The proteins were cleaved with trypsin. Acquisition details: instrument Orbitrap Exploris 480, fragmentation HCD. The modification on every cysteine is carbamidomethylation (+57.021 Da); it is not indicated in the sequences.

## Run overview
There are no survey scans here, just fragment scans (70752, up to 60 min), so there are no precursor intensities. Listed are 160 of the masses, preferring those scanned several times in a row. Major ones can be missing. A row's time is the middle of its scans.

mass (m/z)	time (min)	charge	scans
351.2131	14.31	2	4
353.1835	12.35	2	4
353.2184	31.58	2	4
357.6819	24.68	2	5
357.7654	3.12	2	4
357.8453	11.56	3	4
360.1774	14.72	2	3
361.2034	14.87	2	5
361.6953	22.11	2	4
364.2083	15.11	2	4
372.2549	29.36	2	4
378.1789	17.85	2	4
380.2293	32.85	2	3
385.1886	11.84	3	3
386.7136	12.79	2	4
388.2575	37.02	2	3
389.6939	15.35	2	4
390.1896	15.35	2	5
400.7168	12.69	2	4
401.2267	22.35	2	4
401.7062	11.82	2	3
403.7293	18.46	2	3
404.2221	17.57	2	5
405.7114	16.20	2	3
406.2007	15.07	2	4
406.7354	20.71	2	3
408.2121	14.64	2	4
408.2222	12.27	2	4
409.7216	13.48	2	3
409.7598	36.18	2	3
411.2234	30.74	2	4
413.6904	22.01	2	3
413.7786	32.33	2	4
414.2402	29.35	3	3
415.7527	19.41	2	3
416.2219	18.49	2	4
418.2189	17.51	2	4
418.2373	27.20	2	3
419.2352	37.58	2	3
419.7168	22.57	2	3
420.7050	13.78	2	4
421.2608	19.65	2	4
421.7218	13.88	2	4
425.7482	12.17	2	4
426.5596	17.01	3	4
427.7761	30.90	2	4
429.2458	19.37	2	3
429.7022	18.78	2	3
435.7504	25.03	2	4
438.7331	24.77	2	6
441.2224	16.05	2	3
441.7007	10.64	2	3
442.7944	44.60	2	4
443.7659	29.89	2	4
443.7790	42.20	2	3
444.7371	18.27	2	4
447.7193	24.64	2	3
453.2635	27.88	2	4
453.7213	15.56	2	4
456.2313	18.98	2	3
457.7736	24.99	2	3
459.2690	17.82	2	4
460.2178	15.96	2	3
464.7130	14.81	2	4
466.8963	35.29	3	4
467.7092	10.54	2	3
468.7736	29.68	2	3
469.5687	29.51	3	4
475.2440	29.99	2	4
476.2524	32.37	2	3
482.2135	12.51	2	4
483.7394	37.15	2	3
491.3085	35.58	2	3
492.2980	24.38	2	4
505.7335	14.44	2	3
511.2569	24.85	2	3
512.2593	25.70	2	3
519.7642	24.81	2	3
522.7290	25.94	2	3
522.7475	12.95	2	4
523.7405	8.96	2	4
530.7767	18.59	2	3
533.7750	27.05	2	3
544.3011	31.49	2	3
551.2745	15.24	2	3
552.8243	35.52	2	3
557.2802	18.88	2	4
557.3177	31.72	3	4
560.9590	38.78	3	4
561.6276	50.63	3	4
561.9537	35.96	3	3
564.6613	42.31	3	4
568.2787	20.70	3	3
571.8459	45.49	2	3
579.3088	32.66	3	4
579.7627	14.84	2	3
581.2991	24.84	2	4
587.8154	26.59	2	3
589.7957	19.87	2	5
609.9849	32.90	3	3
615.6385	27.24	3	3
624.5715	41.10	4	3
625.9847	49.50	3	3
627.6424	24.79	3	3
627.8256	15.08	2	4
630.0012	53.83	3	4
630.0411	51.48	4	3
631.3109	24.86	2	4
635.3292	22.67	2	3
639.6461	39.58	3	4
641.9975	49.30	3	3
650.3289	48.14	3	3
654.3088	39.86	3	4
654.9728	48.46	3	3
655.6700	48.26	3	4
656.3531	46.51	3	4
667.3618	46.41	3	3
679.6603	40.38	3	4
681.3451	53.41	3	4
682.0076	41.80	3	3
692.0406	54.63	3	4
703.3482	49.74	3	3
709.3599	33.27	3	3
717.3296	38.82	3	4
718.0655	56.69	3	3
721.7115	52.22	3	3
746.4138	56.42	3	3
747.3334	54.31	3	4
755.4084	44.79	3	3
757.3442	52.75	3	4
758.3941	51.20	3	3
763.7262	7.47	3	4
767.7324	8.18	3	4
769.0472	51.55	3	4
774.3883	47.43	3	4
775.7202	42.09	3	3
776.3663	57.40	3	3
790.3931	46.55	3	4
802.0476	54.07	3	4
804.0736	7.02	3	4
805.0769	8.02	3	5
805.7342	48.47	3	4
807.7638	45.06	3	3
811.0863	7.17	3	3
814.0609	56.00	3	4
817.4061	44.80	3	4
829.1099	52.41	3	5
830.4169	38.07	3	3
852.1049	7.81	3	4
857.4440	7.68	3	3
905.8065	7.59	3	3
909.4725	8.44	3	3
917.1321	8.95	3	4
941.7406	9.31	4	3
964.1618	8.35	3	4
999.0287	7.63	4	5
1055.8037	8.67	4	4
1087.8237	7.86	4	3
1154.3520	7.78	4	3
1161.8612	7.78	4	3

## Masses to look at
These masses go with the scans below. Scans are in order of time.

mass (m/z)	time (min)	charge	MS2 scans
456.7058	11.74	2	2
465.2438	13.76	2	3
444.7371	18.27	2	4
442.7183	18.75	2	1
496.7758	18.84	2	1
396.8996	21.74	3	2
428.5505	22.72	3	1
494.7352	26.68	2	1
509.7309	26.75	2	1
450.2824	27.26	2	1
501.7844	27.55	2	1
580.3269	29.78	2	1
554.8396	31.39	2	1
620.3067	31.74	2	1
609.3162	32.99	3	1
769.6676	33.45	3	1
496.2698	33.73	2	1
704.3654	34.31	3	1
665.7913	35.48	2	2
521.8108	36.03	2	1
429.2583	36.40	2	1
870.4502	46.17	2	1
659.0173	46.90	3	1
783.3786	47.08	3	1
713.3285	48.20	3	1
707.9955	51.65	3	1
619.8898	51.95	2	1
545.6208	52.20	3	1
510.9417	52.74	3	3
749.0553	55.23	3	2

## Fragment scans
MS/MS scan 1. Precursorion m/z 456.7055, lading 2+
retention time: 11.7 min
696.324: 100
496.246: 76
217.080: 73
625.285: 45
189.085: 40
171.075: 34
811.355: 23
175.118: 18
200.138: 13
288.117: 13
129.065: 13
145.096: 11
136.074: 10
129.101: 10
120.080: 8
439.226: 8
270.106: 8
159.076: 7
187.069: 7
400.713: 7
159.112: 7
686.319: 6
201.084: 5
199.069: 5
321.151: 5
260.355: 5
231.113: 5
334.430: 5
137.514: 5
Suggested sequence: TDAEGTYR 0.99
Peak identities: {"imm Y": 136.074, "GT internal": 159.076, "y1+": 175.118, "DA internal": 187.069, "a2+": 189.085, "b2-H2O+": 199.069, "AE internal": 201.084, "b2+": 217.080, "b3-H2O+": 270.106, "b3+": 288.117, "y2-NH3+": 321.151, "y3+": 439.226, "y4+": 496.246, "y5+": 625.285, "y6+": 696.324, "y7+": 811.355}

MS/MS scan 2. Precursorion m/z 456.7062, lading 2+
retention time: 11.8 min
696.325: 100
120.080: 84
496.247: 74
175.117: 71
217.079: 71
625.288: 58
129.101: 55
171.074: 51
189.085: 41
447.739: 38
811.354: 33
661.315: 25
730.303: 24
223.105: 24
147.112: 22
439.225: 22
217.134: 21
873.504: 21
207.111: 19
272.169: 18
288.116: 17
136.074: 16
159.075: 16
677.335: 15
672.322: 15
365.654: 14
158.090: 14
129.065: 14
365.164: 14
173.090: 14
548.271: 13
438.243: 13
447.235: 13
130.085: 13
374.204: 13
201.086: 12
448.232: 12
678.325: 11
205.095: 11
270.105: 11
Same precursor as scan 1 and at about the same time. Shared peaks include scan 1's b2+, b3+, y1+, y3+, y4+, y5+, y6+ and y7+.
Suggested sequence: TDAEGTYR 0.99
Peak identities: {"imm Y": 136.074, "y1-NH3+": 158.090, "GT internal": 159.075, "AE-CO internal": 173.090, "y1+": 175.117, "a2+": 189.085, "AE internal": 201.086, "b2+": 217.079, "b3-H2O+": 270.105, "b3+": 288.116, "y3+": 439.225, "y4+": 496.247, "y5+": 625.288, "y6+": 696.325, "y7+": 811.354}

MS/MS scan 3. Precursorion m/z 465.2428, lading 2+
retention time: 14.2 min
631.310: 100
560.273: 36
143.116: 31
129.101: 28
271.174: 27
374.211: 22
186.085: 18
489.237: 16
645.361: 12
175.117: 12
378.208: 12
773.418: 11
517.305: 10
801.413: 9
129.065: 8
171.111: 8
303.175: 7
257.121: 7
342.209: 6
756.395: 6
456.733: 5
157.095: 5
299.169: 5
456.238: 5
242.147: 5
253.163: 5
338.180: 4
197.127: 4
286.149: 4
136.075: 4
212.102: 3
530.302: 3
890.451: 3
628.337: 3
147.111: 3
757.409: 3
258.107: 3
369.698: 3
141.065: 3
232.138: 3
Suggested sequence: GAGIAADAAGR 0.99
Peak identities: {"b2+": 129.065, "GI-CO internal": 143.116, "GI internal": 171.111, "y1+": 175.117, "b3+": 186.085, "y2+": 232.138, "AGI internal": 242.147, "AAD internal": 258.107, "a4+": 271.174, "y3-NH3+": 286.149, "b4+": 299.169, "y3+": 303.175, "y4+": 374.211, "precursor-H2O++": 456.238, "y5+": 489.237, "y6+": 560.273, "y7+": 631.310, "y9+": 801.413}

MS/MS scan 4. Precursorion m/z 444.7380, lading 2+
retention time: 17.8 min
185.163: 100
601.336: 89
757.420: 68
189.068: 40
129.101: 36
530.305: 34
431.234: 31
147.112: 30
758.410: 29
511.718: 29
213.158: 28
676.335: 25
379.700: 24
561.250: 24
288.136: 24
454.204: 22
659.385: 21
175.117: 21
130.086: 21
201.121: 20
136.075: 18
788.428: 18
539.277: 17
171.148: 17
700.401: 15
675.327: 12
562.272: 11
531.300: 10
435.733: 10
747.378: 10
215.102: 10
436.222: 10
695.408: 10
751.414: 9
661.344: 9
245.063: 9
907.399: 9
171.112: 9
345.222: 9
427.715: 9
Suggested sequence: MGVAVNAAR 0.99
Peak identities: {"y1+": 175.117, "b2+": 189.068, "b3+": 288.136, "y4+": 431.234, "precursor-H2O++": 435.733, "precursor-NH3++": 436.222, "y5+": 530.305, "y6+": 601.336, "y7+": 700.401, "y8+": 757.420}

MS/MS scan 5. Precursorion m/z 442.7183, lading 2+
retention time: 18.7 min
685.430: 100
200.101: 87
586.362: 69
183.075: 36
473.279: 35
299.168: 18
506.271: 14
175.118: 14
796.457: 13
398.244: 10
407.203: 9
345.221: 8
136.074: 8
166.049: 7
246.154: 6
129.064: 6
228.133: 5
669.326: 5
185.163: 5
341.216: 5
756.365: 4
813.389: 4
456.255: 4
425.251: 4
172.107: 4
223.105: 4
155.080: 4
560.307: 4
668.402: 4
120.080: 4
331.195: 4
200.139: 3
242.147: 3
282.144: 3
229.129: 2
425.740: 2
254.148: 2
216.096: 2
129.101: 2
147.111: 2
Suggested sequence: AGSYVTMR 0.90
Peak identities: {"b2+": 129.064, "imm Y": 136.074, "y1+": 175.118, "b3+": 216.096, "y3+": 407.203, "y4+": 506.271, "y6+": 756.365, "y7+": 813.389}

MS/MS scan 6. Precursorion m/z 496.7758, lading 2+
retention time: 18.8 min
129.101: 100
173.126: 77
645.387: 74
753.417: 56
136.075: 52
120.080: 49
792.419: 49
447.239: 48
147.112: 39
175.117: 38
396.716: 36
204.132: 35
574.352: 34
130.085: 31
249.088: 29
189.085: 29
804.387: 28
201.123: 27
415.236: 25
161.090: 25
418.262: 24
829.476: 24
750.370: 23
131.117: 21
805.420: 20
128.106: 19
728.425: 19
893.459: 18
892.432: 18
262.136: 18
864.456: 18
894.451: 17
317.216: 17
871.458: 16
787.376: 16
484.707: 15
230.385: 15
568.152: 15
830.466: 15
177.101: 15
Suggested sequence: VTM(ox)AGVTIGK 0.99
Peak identities: {"y1-H2O+": 129.101, "y1-NH3+": 130.085, "y1+": 147.112, "a2+": 173.126, "b2+": 201.123, "y2+": 204.132, "TM(ox) internal": 249.088, "y3+": 317.216, "y8++": 396.716, "y9-CH4SO++": 415.236, "y4+": 418.262, "y9++": 447.239, "y6+": 574.352, "y7+": 645.387, "y8-CH4SO+": 728.425, "y8+": 792.419, "y9-CH4SO+": 829.476, "y9+": 893.459}

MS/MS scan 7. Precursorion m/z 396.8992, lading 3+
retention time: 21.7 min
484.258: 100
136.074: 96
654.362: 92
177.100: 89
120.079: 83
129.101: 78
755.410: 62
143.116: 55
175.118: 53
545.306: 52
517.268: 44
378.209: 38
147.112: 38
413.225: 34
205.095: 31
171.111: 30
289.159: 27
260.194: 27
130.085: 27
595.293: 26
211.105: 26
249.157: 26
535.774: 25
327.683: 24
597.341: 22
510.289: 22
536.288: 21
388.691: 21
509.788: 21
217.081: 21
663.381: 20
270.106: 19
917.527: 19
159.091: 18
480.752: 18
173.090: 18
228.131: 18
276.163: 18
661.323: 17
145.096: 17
Suggested sequence: VATDATKLEIK 0.90
Peak identities: {"y1-H2O+": 129.101, "y1-NH3+": 130.085, "a2+": 143.116, "y1+": 147.112, "b2+": 171.111, "y2+": 260.194, "y9++": 509.788, "y9++ isotope": 510.289, "y10++": 545.306, "y8+": 917.527}

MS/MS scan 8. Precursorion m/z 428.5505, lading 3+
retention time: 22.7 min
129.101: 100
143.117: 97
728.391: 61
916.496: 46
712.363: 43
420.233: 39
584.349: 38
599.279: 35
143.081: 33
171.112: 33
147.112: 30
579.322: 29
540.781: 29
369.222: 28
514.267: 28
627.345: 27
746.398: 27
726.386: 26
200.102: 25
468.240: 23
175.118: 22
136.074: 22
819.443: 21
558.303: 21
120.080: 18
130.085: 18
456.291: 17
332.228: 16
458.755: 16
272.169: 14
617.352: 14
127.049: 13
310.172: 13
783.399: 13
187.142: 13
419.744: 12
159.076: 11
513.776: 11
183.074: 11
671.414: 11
Suggested sequence: unknown

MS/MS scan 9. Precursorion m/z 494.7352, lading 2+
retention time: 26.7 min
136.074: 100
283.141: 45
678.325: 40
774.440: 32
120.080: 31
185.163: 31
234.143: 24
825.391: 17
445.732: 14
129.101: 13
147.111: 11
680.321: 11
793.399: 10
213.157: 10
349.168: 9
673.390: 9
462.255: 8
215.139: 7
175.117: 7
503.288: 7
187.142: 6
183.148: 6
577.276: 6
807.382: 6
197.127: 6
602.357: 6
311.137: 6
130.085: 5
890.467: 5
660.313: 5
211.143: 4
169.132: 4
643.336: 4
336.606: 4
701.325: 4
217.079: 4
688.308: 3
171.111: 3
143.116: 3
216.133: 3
Suggested sequence: YFTDLDSK 0.99
Peak identities: {"imm F": 120.080, "y1-H2O+": 129.101, "y1-NH3+": 130.085, "imm Y": 136.074, "y1+": 147.111, "y2-H2O+": 216.133, "TD internal": 217.079, "y2+": 234.143, "a2+": 283.141, "b2+": 311.137, "y3+": 349.168, "y4+": 462.255, "y5+": 577.276, "y6-H2O+": 660.313, "y6+": 678.325, "y7-H2O+": 807.382, "y7+": 825.391}

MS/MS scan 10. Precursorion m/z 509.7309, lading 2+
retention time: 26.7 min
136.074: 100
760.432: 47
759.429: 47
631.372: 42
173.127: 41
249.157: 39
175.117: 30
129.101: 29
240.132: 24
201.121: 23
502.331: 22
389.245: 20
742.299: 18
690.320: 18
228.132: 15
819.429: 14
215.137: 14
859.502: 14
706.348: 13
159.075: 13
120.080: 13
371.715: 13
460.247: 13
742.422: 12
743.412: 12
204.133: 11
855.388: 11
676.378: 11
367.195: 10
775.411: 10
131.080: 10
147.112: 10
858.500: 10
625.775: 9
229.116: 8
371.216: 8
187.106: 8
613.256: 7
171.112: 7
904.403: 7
Suggested sequence: YLEDMYGK 0.99
Peak identities: {"y1-H2O+": 129.101, "imm Y": 136.074, "y1+": 147.112, "y2-NH3+": 187.106, "y2+": 204.133, "a2+": 249.157, "y3+": 367.195, "y5+": 613.256, "y6+": 742.299, "y7+": 855.388}

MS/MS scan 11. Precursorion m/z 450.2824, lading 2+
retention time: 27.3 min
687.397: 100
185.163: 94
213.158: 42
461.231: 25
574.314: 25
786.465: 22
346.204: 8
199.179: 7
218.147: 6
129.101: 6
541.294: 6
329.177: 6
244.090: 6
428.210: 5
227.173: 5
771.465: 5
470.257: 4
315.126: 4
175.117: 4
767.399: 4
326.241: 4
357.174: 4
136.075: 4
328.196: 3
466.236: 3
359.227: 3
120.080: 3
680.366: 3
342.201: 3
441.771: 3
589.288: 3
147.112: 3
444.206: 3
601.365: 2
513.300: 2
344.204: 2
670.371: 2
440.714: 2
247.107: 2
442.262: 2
Suggested sequence: IVLIDQAK 0.99
Peak identities: {"y1-H2O+": 129.101, "y1+": 147.112, "a2+": 185.163, "LI-CO internal": 199.179, "b2+": 213.158, "y2+": 218.147, "LI internal": 227.173, "DQ internal": 244.090, "DQA internal": 315.126, "b3+": 326.241, "y3-H2O+": 328.196, "y3-NH3+": 329.177, "LID internal": 342.201, "y6++": 344.204, "y3+": 346.204, "IDQ internal": 357.174, "IDQA internal": 428.210, "y4-NH3+": 444.206, "y4+": 461.231, "LIDQ internal": 470.257, "y5+": 574.314, "y6-NH3+": 670.371, "y6+": 687.397, "y7+": 786.465}

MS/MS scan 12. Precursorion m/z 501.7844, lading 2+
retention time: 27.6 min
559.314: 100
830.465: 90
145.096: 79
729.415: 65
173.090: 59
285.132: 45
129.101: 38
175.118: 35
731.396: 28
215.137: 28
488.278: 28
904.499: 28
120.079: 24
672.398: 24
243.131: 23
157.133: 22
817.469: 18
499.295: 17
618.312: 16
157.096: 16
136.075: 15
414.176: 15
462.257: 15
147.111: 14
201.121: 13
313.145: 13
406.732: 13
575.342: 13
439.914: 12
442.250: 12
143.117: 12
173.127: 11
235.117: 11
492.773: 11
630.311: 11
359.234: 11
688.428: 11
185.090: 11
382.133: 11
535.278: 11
Suggested sequence: TAASIAEALR 0.99
Peak identities: {"a2+": 145.096, "b2+": 173.090, "SI-CO internal": 173.127, "y1+": 175.118, "SI internal": 201.121, "b4-H2O+": 313.145, "y3+": 359.234, "y8-H2O++": 406.732, "y9-H2O++": 442.250, "y4+": 488.278, "precursor-H2O++": 492.773, "y5+": 559.314, "y6+": 672.398, "y8+": 830.465}

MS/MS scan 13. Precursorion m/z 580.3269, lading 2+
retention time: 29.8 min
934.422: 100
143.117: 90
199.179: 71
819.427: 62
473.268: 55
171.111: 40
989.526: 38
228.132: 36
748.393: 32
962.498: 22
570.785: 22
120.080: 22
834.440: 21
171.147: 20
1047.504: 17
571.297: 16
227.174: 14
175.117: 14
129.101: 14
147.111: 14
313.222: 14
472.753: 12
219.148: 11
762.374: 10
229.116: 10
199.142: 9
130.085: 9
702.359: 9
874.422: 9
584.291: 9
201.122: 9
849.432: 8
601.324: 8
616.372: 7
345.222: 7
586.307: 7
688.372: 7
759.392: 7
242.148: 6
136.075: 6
Suggested sequence: AVGIAFQPASAK 0.85; or AVGLAFQPASAK 0.15
The sequence fits with Ile and with Leu.
Peak identities, assuming the first: {"imm F": 120.080, "y1-H2O+": 129.101, "y1-NH3+": 130.085, "a2+": 143.117, "y1+": 147.111, "b2+": 171.111, "y2-NH3+": 201.122, "b3+": 228.132, "GIA internal": 242.148, "y5+": 473.268, "y6+": 601.324, "y7+": 748.393, "y8+": 819.427, "y10+": 989.526}

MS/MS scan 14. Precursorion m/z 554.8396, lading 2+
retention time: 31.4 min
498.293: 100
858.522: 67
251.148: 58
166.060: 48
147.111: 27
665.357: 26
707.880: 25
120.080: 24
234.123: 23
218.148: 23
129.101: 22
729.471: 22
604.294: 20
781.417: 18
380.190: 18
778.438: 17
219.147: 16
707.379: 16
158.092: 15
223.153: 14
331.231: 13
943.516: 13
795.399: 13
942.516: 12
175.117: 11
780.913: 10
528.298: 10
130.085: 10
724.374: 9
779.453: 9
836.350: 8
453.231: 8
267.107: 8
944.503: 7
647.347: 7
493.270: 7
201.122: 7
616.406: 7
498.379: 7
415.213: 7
Suggested sequence: IHQ(deam)LTAILAK 0.99
Peak identities: {"y1-H2O+": 129.101, "y1-NH3+": 130.085, "y1+": 147.111, "y2-NH3+": 201.122, "y2+": 218.148, "a2+": 223.153, "b2+": 251.148, "HQ(deam) internal": 267.107, "y3+": 331.231, "b3+": 380.190, "Q(deam)LTA internal": 415.213, "b4+": 493.270, "y9++": 498.293, "b6-H2O+": 647.347, "b6+": 665.357, "b7+": 778.438, "y8+": 858.522}

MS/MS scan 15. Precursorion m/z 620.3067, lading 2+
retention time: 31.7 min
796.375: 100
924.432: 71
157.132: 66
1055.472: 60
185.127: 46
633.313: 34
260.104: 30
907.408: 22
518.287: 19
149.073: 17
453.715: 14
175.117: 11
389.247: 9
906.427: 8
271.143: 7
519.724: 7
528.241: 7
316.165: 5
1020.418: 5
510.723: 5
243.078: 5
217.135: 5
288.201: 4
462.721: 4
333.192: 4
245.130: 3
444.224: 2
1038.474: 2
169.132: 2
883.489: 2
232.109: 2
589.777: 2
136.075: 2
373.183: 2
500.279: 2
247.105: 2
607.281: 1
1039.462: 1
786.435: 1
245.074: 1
Suggested sequence: ALMQYDETLR 0.99
Peak identities: {"imm Y": 136.075, "a2+": 157.132, "y1+": 175.117, "b2+": 185.127, "LM-CO internal": 217.135, "MQ-CO internal": 232.109, "DE internal": 245.074, "LM internal": 245.130, "MQ internal": 260.104, "y2+": 288.201, "b3+": 316.165, "y3+": 389.247, "b4+": 444.224, "y7-H2O++": 453.715, "y7++": 462.721, "y4-H2O+": 500.279, "y4+": 518.287, "y8-NH3++": 519.724, "y8++": 528.241, "b5+": 607.281, "y5+": 633.313, "y6+": 796.375, "y7-H2O+": 906.427, "y7-NH3+": 907.408, "y7+": 924.432, "y8+": 1055.472}

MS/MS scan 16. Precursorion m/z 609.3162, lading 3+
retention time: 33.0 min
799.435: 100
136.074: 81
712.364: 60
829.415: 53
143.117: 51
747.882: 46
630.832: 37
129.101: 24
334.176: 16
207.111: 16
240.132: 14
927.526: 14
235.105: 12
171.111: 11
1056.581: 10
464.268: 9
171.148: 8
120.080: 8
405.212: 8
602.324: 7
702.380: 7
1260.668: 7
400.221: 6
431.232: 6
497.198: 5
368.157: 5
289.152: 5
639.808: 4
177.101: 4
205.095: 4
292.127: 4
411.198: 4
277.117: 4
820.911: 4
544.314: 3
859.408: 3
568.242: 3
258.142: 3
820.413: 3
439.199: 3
Suggested sequence: no reliable match

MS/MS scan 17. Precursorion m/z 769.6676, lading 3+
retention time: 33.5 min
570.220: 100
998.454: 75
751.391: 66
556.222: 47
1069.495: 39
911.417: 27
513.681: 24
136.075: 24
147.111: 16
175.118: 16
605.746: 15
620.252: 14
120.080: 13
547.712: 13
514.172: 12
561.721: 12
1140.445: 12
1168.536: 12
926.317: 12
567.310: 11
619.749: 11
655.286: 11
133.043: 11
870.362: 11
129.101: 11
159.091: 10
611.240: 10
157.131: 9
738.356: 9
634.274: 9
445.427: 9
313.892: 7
Suggested sequence: no peptide assigned

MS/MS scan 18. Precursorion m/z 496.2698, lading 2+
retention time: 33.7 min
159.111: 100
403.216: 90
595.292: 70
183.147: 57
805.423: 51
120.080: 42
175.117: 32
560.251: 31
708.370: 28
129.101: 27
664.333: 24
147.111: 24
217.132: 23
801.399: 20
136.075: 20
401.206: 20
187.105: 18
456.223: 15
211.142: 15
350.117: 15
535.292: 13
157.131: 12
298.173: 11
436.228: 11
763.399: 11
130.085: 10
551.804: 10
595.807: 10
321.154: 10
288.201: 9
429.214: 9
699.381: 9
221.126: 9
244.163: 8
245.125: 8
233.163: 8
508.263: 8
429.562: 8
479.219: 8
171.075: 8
Suggested sequence: SVPISMMVK 0.99
Peak identities: {"y1-H2O+": 129.101, "y1-NH3+": 130.085, "y1+": 147.111, "a2+": 159.111, "PI-CO internal": 183.147, "b2+": 187.105, "PI internal": 211.142, "PIS internal": 298.173, "SMM internal": 350.117, "y7++": 403.216, "PISM internal": 429.214, "y4+": 508.263, "PISMM internal": 560.251, "y5+": 595.292, "y6+": 708.370, "y7+": 805.423}

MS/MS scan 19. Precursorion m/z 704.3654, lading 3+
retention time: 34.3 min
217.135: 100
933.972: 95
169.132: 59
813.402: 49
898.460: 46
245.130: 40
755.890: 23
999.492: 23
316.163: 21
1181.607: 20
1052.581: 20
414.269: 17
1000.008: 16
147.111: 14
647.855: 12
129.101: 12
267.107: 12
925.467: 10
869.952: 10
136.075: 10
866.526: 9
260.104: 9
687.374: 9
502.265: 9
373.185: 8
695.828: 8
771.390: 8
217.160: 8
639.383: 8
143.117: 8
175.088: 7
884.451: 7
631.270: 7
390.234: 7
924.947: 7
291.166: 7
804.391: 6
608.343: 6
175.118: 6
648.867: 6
Suggested sequence: LMAGLDGVINKIHPGDAM(ox)DK 0.85
Peak identities: {"y1-H2O+": 129.101, "y1+": 147.111, "a2+": 217.135, "b2+": 245.130, "MAG internal": 260.104, "b3+": 316.163, "b4+": 373.185, "y14++": 755.890, "y15-H2O++": 804.391, "y15++": 813.402, "y16++": 869.952, "y17++": 898.460, "b18++": 925.467, "y18++": 933.972, "y19++": 999.492}

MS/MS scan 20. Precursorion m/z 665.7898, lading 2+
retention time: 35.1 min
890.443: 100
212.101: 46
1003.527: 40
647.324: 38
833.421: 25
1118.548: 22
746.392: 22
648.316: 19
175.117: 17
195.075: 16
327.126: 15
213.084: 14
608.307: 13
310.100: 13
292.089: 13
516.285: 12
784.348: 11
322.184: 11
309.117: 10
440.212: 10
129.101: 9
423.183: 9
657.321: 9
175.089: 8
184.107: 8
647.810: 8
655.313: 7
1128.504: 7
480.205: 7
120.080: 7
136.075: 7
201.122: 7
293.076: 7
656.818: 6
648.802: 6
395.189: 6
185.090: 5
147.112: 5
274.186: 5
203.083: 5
Suggested sequence: MADTQEFADFR 0.90
Peak identities: {"imm F": 120.080, "a2+": 175.089, "y1+": 175.117, "b2+": 203.083, "y2+": 322.184, "y5+": 655.313, "y6+": 784.348}
Likely also present: NPDLGSVMNQVR, charge 2, m/z 665.33; its peaks: b2+ 212.101, y2+ 274.186, b3+ 327.126, b4+ 440.212, y4+ 516.285, y5+ 647.324, y6+ 746.392, y7+ 833.421, y8+ 890.443, y9+ 1003.527, y10+ 1118.548

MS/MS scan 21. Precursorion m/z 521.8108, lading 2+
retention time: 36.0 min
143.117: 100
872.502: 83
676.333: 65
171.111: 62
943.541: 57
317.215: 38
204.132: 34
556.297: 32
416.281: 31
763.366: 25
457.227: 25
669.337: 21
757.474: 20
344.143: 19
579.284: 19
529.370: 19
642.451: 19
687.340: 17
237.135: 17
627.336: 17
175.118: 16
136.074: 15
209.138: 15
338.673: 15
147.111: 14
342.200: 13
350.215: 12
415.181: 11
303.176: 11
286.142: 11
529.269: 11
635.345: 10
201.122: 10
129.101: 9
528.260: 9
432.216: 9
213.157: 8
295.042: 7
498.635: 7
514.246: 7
Suggested sequence: VADDLIVIGK 0.99
Peak identities: {"y1-H2O+": 129.101, "a2+": 143.117, "y1+": 147.111, "b2+": 171.111, "y2+": 204.132, "IV internal": 213.157, "b3+": 286.142, "y3+": 317.215, "DLI internal": 342.200, "DDL internal": 344.143, "ADDL internal": 415.181, "y4+": 416.281, "DDLI internal": 457.227, "b5+": 514.246, "y5+": 529.370, "b6+": 627.336, "y6+": 642.451, "y7+": 757.474, "y8+": 872.502, "y9+": 943.541}

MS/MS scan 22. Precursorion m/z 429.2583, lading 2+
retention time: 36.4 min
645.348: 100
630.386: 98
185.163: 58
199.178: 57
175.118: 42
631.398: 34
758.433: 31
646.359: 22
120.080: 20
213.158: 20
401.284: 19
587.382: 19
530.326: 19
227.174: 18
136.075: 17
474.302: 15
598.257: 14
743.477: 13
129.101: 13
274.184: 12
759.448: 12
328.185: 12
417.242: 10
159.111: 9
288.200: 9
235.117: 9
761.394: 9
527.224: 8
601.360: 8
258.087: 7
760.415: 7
Suggested sequence: VLDILER 0.80; or VLDLIER 0.05; or VLDLLER 0.05
The sequence fits with Ile and with Leu.
Peak identities, assuming the first: {"y1+": 175.118, "a2+": 185.163, "b2+": 213.158, "b3+": 328.185, "y3+": 417.242, "y4+": 530.326, "y5+": 645.348, "y6+": 758.433}

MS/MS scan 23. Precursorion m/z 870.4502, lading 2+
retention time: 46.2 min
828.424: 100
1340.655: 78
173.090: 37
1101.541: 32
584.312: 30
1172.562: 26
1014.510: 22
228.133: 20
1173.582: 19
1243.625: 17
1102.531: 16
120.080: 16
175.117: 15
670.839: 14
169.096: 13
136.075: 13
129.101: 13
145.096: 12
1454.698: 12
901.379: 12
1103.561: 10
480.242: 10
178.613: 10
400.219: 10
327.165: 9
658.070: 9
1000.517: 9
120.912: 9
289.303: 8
Suggested sequence: TALNPAASWPFPTGGRP 0.99
Peak identities: {"imm F": 120.080, "a2+": 145.096, "PA internal": 169.096, "b2+": 173.090, "LN internal": 228.133, "PAAS internal": 327.165, "b4+": 400.219, "b5-NH3+": 480.242, "y6+": 584.312, "y13++": 670.839, "y8+": 828.424, "y9+": 1014.510, "y10+": 1101.541, "y11+": 1172.562, "y12+": 1243.625, "y13+": 1340.655, "y14+": 1454.698}

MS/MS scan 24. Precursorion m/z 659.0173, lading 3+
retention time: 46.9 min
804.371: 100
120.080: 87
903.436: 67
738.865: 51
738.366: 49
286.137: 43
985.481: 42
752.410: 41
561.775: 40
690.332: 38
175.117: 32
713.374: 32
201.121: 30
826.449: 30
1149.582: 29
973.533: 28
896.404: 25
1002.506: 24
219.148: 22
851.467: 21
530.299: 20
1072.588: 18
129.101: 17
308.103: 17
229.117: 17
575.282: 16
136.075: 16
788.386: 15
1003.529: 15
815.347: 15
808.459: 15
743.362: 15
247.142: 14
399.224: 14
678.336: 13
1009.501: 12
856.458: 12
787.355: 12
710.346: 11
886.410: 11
Suggested sequence: EKLDNLIFVVNCNLQR 0.98
Peak identities: {"imm F": 120.080, "y1+": 175.117, "LD-CO internal": 201.121, "FV-CO internal": 219.148, "LD internal": 229.117, "FV internal": 247.142, "y3-NH3+": 399.224, "y4+": 530.299, "y9++": 575.282, "y5+": 690.332, "b6+": 713.374, "y6-NH3+": 787.355, "y6+": 804.371, "b7-H2O+": 808.459, "b7+": 826.449, "y7-NH3+": 886.410, "y7+": 903.436, "b8+": 973.533, "y8-NH3+": 985.481, "y8+": 1002.506, "b9+": 1072.588, "y9+": 1149.582}

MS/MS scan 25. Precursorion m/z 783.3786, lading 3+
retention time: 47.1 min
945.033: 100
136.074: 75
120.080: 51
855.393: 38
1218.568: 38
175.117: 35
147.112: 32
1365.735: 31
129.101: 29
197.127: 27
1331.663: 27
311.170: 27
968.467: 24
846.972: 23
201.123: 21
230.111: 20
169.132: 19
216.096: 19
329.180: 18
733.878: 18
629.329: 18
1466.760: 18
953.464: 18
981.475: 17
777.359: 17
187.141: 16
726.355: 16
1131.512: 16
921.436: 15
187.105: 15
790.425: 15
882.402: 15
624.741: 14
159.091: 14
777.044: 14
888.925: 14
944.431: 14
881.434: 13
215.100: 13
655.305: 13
Suggested sequence: VDTQQMNTVLSYIEAGHADGAK 0.90
Peak identities: {"y1-H2O+": 129.101, "imm Y": 136.074, "y1+": 147.112, "a2+": 187.105, "y2-NH3+": 201.123, "b2+": 215.100, "y7+": 655.305, "y8+": 726.355, "precursor-H2O+++": 777.359, "y9+": 855.393, "y17++": 888.925, "b17++": 944.431, "y10+": 968.467, "y12+": 1218.568, "y13+": 1331.663}

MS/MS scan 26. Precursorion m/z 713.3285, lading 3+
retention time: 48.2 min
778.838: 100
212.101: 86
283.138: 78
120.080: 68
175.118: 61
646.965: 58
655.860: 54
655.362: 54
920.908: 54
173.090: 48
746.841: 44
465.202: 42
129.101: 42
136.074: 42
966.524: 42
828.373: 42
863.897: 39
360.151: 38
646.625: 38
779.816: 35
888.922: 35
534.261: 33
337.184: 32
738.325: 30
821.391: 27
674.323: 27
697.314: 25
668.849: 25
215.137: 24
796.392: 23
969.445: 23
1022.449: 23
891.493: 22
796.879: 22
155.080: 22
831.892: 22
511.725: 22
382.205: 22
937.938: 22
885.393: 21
Suggested sequence: EAPNAVYELEHFGM(ox)PFDR 0.99
Peak identities: {"imm F": 120.080, "imm Y": 136.074, "a2+": 173.090, "y1+": 175.118, "PN internal": 212.101, "APN internal": 283.138, "PFD internal": 360.151, "PNAV internal": 382.205, "b5-H2O+": 465.202, "y8++": 511.725, "y4+": 534.261, "y6-CH4SO+": 674.323, "y11++": 697.314, "y6+": 738.325, "y12-CH4SO++": 746.841, "y12++": 778.838, "y7-CH4SO+": 821.391, "y13++": 828.373, "y14-CH4SO++": 831.892, "y14++": 863.897, "y7+": 885.393, "y15-CH4SO++": 888.922, "y15++": 920.908, "y16++": 969.445, "y8+": 1022.449}

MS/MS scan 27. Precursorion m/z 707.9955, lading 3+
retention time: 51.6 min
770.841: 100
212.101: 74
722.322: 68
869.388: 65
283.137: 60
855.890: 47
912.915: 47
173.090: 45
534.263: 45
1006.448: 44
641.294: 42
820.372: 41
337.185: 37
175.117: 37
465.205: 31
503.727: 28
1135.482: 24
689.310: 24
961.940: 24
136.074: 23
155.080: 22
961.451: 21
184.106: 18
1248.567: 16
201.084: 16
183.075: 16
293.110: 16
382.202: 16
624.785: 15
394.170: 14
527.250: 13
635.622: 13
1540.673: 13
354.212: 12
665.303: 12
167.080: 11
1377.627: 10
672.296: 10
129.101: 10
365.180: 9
Relative to scan 26, the neutral mass is about 16.00 Da lighter. Recurring here: that scan's y1+ and y4+. Shifted by that mass, divided by the ion's charge: that scan's y6+ to 722.322, y7+ to 869.388, y8+ to 1006.448, y8++ to 503.727, y11++ to 689.310.
Suggested sequence: EAPNAVYELEHFGMPFDR 0.99
Peak identities: {"imm Y": 136.074, "a2+": 173.090, "y1+": 175.117, "b2-H2O+": 183.075, "PN-CO internal": 184.106, "b2+": 201.084, "PN internal": 212.101, "APN internal": 283.137, "YE internal": 293.110, "PNAV internal": 382.202, "b4-H2O+": 394.170, "b5-H2O+": 465.205, "y8++": 503.727, "y4+": 534.263, "y10++": 624.785, "y16+++": 641.294, "y5+": 665.303, "y11++": 689.310, "y6+": 722.322, "y12++": 770.841, "y13++": 820.372, "y14++": 855.890, "y7+": 869.388, "y15++": 912.915, "y16++": 961.451, "y8+": 1006.448, "y9+": 1135.482, "y10+": 1248.567, "y11+": 1377.627, "y12+": 1540.673}

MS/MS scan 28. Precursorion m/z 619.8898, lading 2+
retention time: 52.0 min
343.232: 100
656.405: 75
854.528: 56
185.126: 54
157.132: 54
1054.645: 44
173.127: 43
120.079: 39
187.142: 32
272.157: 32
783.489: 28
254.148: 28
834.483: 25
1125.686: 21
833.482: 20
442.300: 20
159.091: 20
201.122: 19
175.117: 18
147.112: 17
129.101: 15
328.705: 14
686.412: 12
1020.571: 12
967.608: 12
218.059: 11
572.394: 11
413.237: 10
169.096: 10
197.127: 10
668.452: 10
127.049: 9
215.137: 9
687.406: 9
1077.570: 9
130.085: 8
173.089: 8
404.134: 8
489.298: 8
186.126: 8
Suggested sequence: IASIADLLVPVK 0.99
Peak identities: {"y1-H2O+": 129.101, "y1-NH3+": 130.085, "y1+": 147.112, "a2+": 157.132, "SI-CO internal": 173.127, "b2+": 185.126, "VP internal": 197.127, "SI internal": 201.122, "b3-H2O+": 254.148, "b3+": 272.157, "y3+": 343.232, "IADL internal": 413.237, "y4+": 442.300, "y7+": 783.489, "y8+": 854.528, "y9+": 967.608, "y10+": 1054.645, "y11+": 1125.686}

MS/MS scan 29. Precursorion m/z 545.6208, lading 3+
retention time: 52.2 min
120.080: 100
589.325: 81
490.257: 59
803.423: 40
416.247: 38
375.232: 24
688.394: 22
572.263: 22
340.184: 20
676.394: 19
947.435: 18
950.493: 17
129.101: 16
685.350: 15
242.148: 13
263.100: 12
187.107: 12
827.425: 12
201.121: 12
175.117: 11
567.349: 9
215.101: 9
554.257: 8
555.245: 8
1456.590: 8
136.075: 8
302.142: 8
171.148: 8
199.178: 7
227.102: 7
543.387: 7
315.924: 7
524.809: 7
Suggested sequence: LQENSLFDVVDSIR 0.90
Peak identities: {"imm F": 120.080, "y1+": 175.117, "DV-CO internal": 187.107, "SL internal": 201.121, "DV internal": 215.101, "b2+": 242.148, "FD internal": 263.100, "y3+": 375.232, "y4+": 490.257, "b5-H2O+": 554.257, "b5-NH3+": 555.245, "b5+": 572.263, "y5+": 589.325, "b6+": 685.350, "y6+": 688.394, "y7+": 803.423, "b8+": 947.435, "y8+": 950.493}

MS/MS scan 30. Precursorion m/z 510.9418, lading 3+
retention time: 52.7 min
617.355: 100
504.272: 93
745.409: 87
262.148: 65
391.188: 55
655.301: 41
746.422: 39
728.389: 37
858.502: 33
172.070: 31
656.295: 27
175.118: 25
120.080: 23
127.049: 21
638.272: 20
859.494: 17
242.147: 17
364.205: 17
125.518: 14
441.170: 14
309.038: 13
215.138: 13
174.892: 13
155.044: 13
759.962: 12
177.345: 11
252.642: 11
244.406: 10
Suggested sequence: GNTGETLIQLLESR 0.99
Peak identities: {"b2-NH3+": 155.044, "b2+": 172.070, "y1+": 175.118, "TL internal": 215.138, "IQ internal": 242.147, "y4++": 252.642, "y2+": 262.148, "y6-H2O++": 364.205, "y3+": 391.188, "b5-H2O+": 441.170, "y4+": 504.272, "y5+": 617.355, "b7-H2O+": 655.301, "b7-NH3+": 656.295, "y6-NH3+": 728.389, "y6+": 745.409, "y7+": 858.502}

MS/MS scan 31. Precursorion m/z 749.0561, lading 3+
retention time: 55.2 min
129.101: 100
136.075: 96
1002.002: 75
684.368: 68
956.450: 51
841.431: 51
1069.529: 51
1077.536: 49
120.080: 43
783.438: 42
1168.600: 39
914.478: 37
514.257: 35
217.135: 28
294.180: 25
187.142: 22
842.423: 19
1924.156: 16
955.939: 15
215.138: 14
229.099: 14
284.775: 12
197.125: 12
Suggested sequence: AKVNVDVDPMVYMVGIGYKF 0.90
Peak identities: {"imm F": 120.080, "imm Y": 136.075, "PM internal": 229.099, "y2+": 294.180, "y4+": 514.257, "y6+": 684.368, "y7+": 783.438, "b8+": 841.431, "y8+": 914.478, "b10+": 1069.529, "y9+": 1077.536, "b11+": 1168.600}

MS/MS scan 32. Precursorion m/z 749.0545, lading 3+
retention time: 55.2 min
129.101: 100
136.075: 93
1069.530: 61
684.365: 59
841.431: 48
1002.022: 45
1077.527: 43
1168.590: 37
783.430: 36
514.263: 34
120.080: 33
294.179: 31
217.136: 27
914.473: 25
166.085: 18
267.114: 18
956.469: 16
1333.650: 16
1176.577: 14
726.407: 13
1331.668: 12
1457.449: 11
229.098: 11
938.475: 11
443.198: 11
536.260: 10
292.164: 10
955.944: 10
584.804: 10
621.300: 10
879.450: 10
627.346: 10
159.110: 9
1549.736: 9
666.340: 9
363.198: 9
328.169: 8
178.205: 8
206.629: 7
Same precursor as scan 31 and at about the same time. Recurring here: scan 31's b10+, b11+, y2+, y4+, y6+, y7+, y8+ and y9+.
Suggested sequence: AKVNVDVDPMVYMVGIGYKF 0.98
Peak identities: {"imm F": 120.080, "imm Y": 136.075, "y1+": 166.085, "PM internal": 229.098, "YK internal": 292.164, "y2+": 294.179, "PMV internal": 328.169, "y4+": 514.263, "b11++": 584.804, "b6+": 627.346, "b12++": 666.340, "y6+": 684.365, "b7+": 726.407, "y7+": 783.430, "b8+": 841.431, "y8+": 914.473, "b9+": 938.475, "b10+": 1069.530, "y9+": 1077.527, "b11+": 1168.590, "b12+": 1331.668}

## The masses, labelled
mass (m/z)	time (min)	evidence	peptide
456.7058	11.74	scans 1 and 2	TDAEGTYR
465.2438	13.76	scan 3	GAGIAADAAGR
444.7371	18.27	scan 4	MGVAVNAAR
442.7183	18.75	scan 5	AGSYVTMR
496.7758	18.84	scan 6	VTM(ox)AGVTIGK
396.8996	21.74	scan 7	VATDATKLEIK
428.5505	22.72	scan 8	unassigned
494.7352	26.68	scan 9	YFTDLDSK
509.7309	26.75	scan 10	YLEDMYGK
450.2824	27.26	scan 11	IVLIDQAK
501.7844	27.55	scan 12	TAASIAEALR
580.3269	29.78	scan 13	AVGIAFQPASAK
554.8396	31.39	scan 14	IHQ(deam)LTAILAK
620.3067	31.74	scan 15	ALMQYDETLR
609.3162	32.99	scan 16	unassigned
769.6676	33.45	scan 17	unassigned
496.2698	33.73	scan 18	SVPISMMVK
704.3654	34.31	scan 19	LMAGLDGVINKIHPGDAM(ox)DK
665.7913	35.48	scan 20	MADTQEFADFR
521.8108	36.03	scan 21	VADDLIVIGK
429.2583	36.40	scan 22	VLDILER (I or L uncertain)
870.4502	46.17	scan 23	TALNPAASWPFPTGGRP
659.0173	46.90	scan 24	EKLDNLIFVVNCNLQR
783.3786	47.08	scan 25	VDTQQMNTVLSYIEAGHADGAK
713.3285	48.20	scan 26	EAPNAVYELEHFGM(ox)PFDR
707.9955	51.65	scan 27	EAPNAVYELEHFGMPFDR
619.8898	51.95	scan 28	IASIADLLVPVK
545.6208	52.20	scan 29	LQENSLFDVVDSIR
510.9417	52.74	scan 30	GNTGETLIQLLESR
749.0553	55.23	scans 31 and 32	AKVNVDVDPMVYMVGIGYKF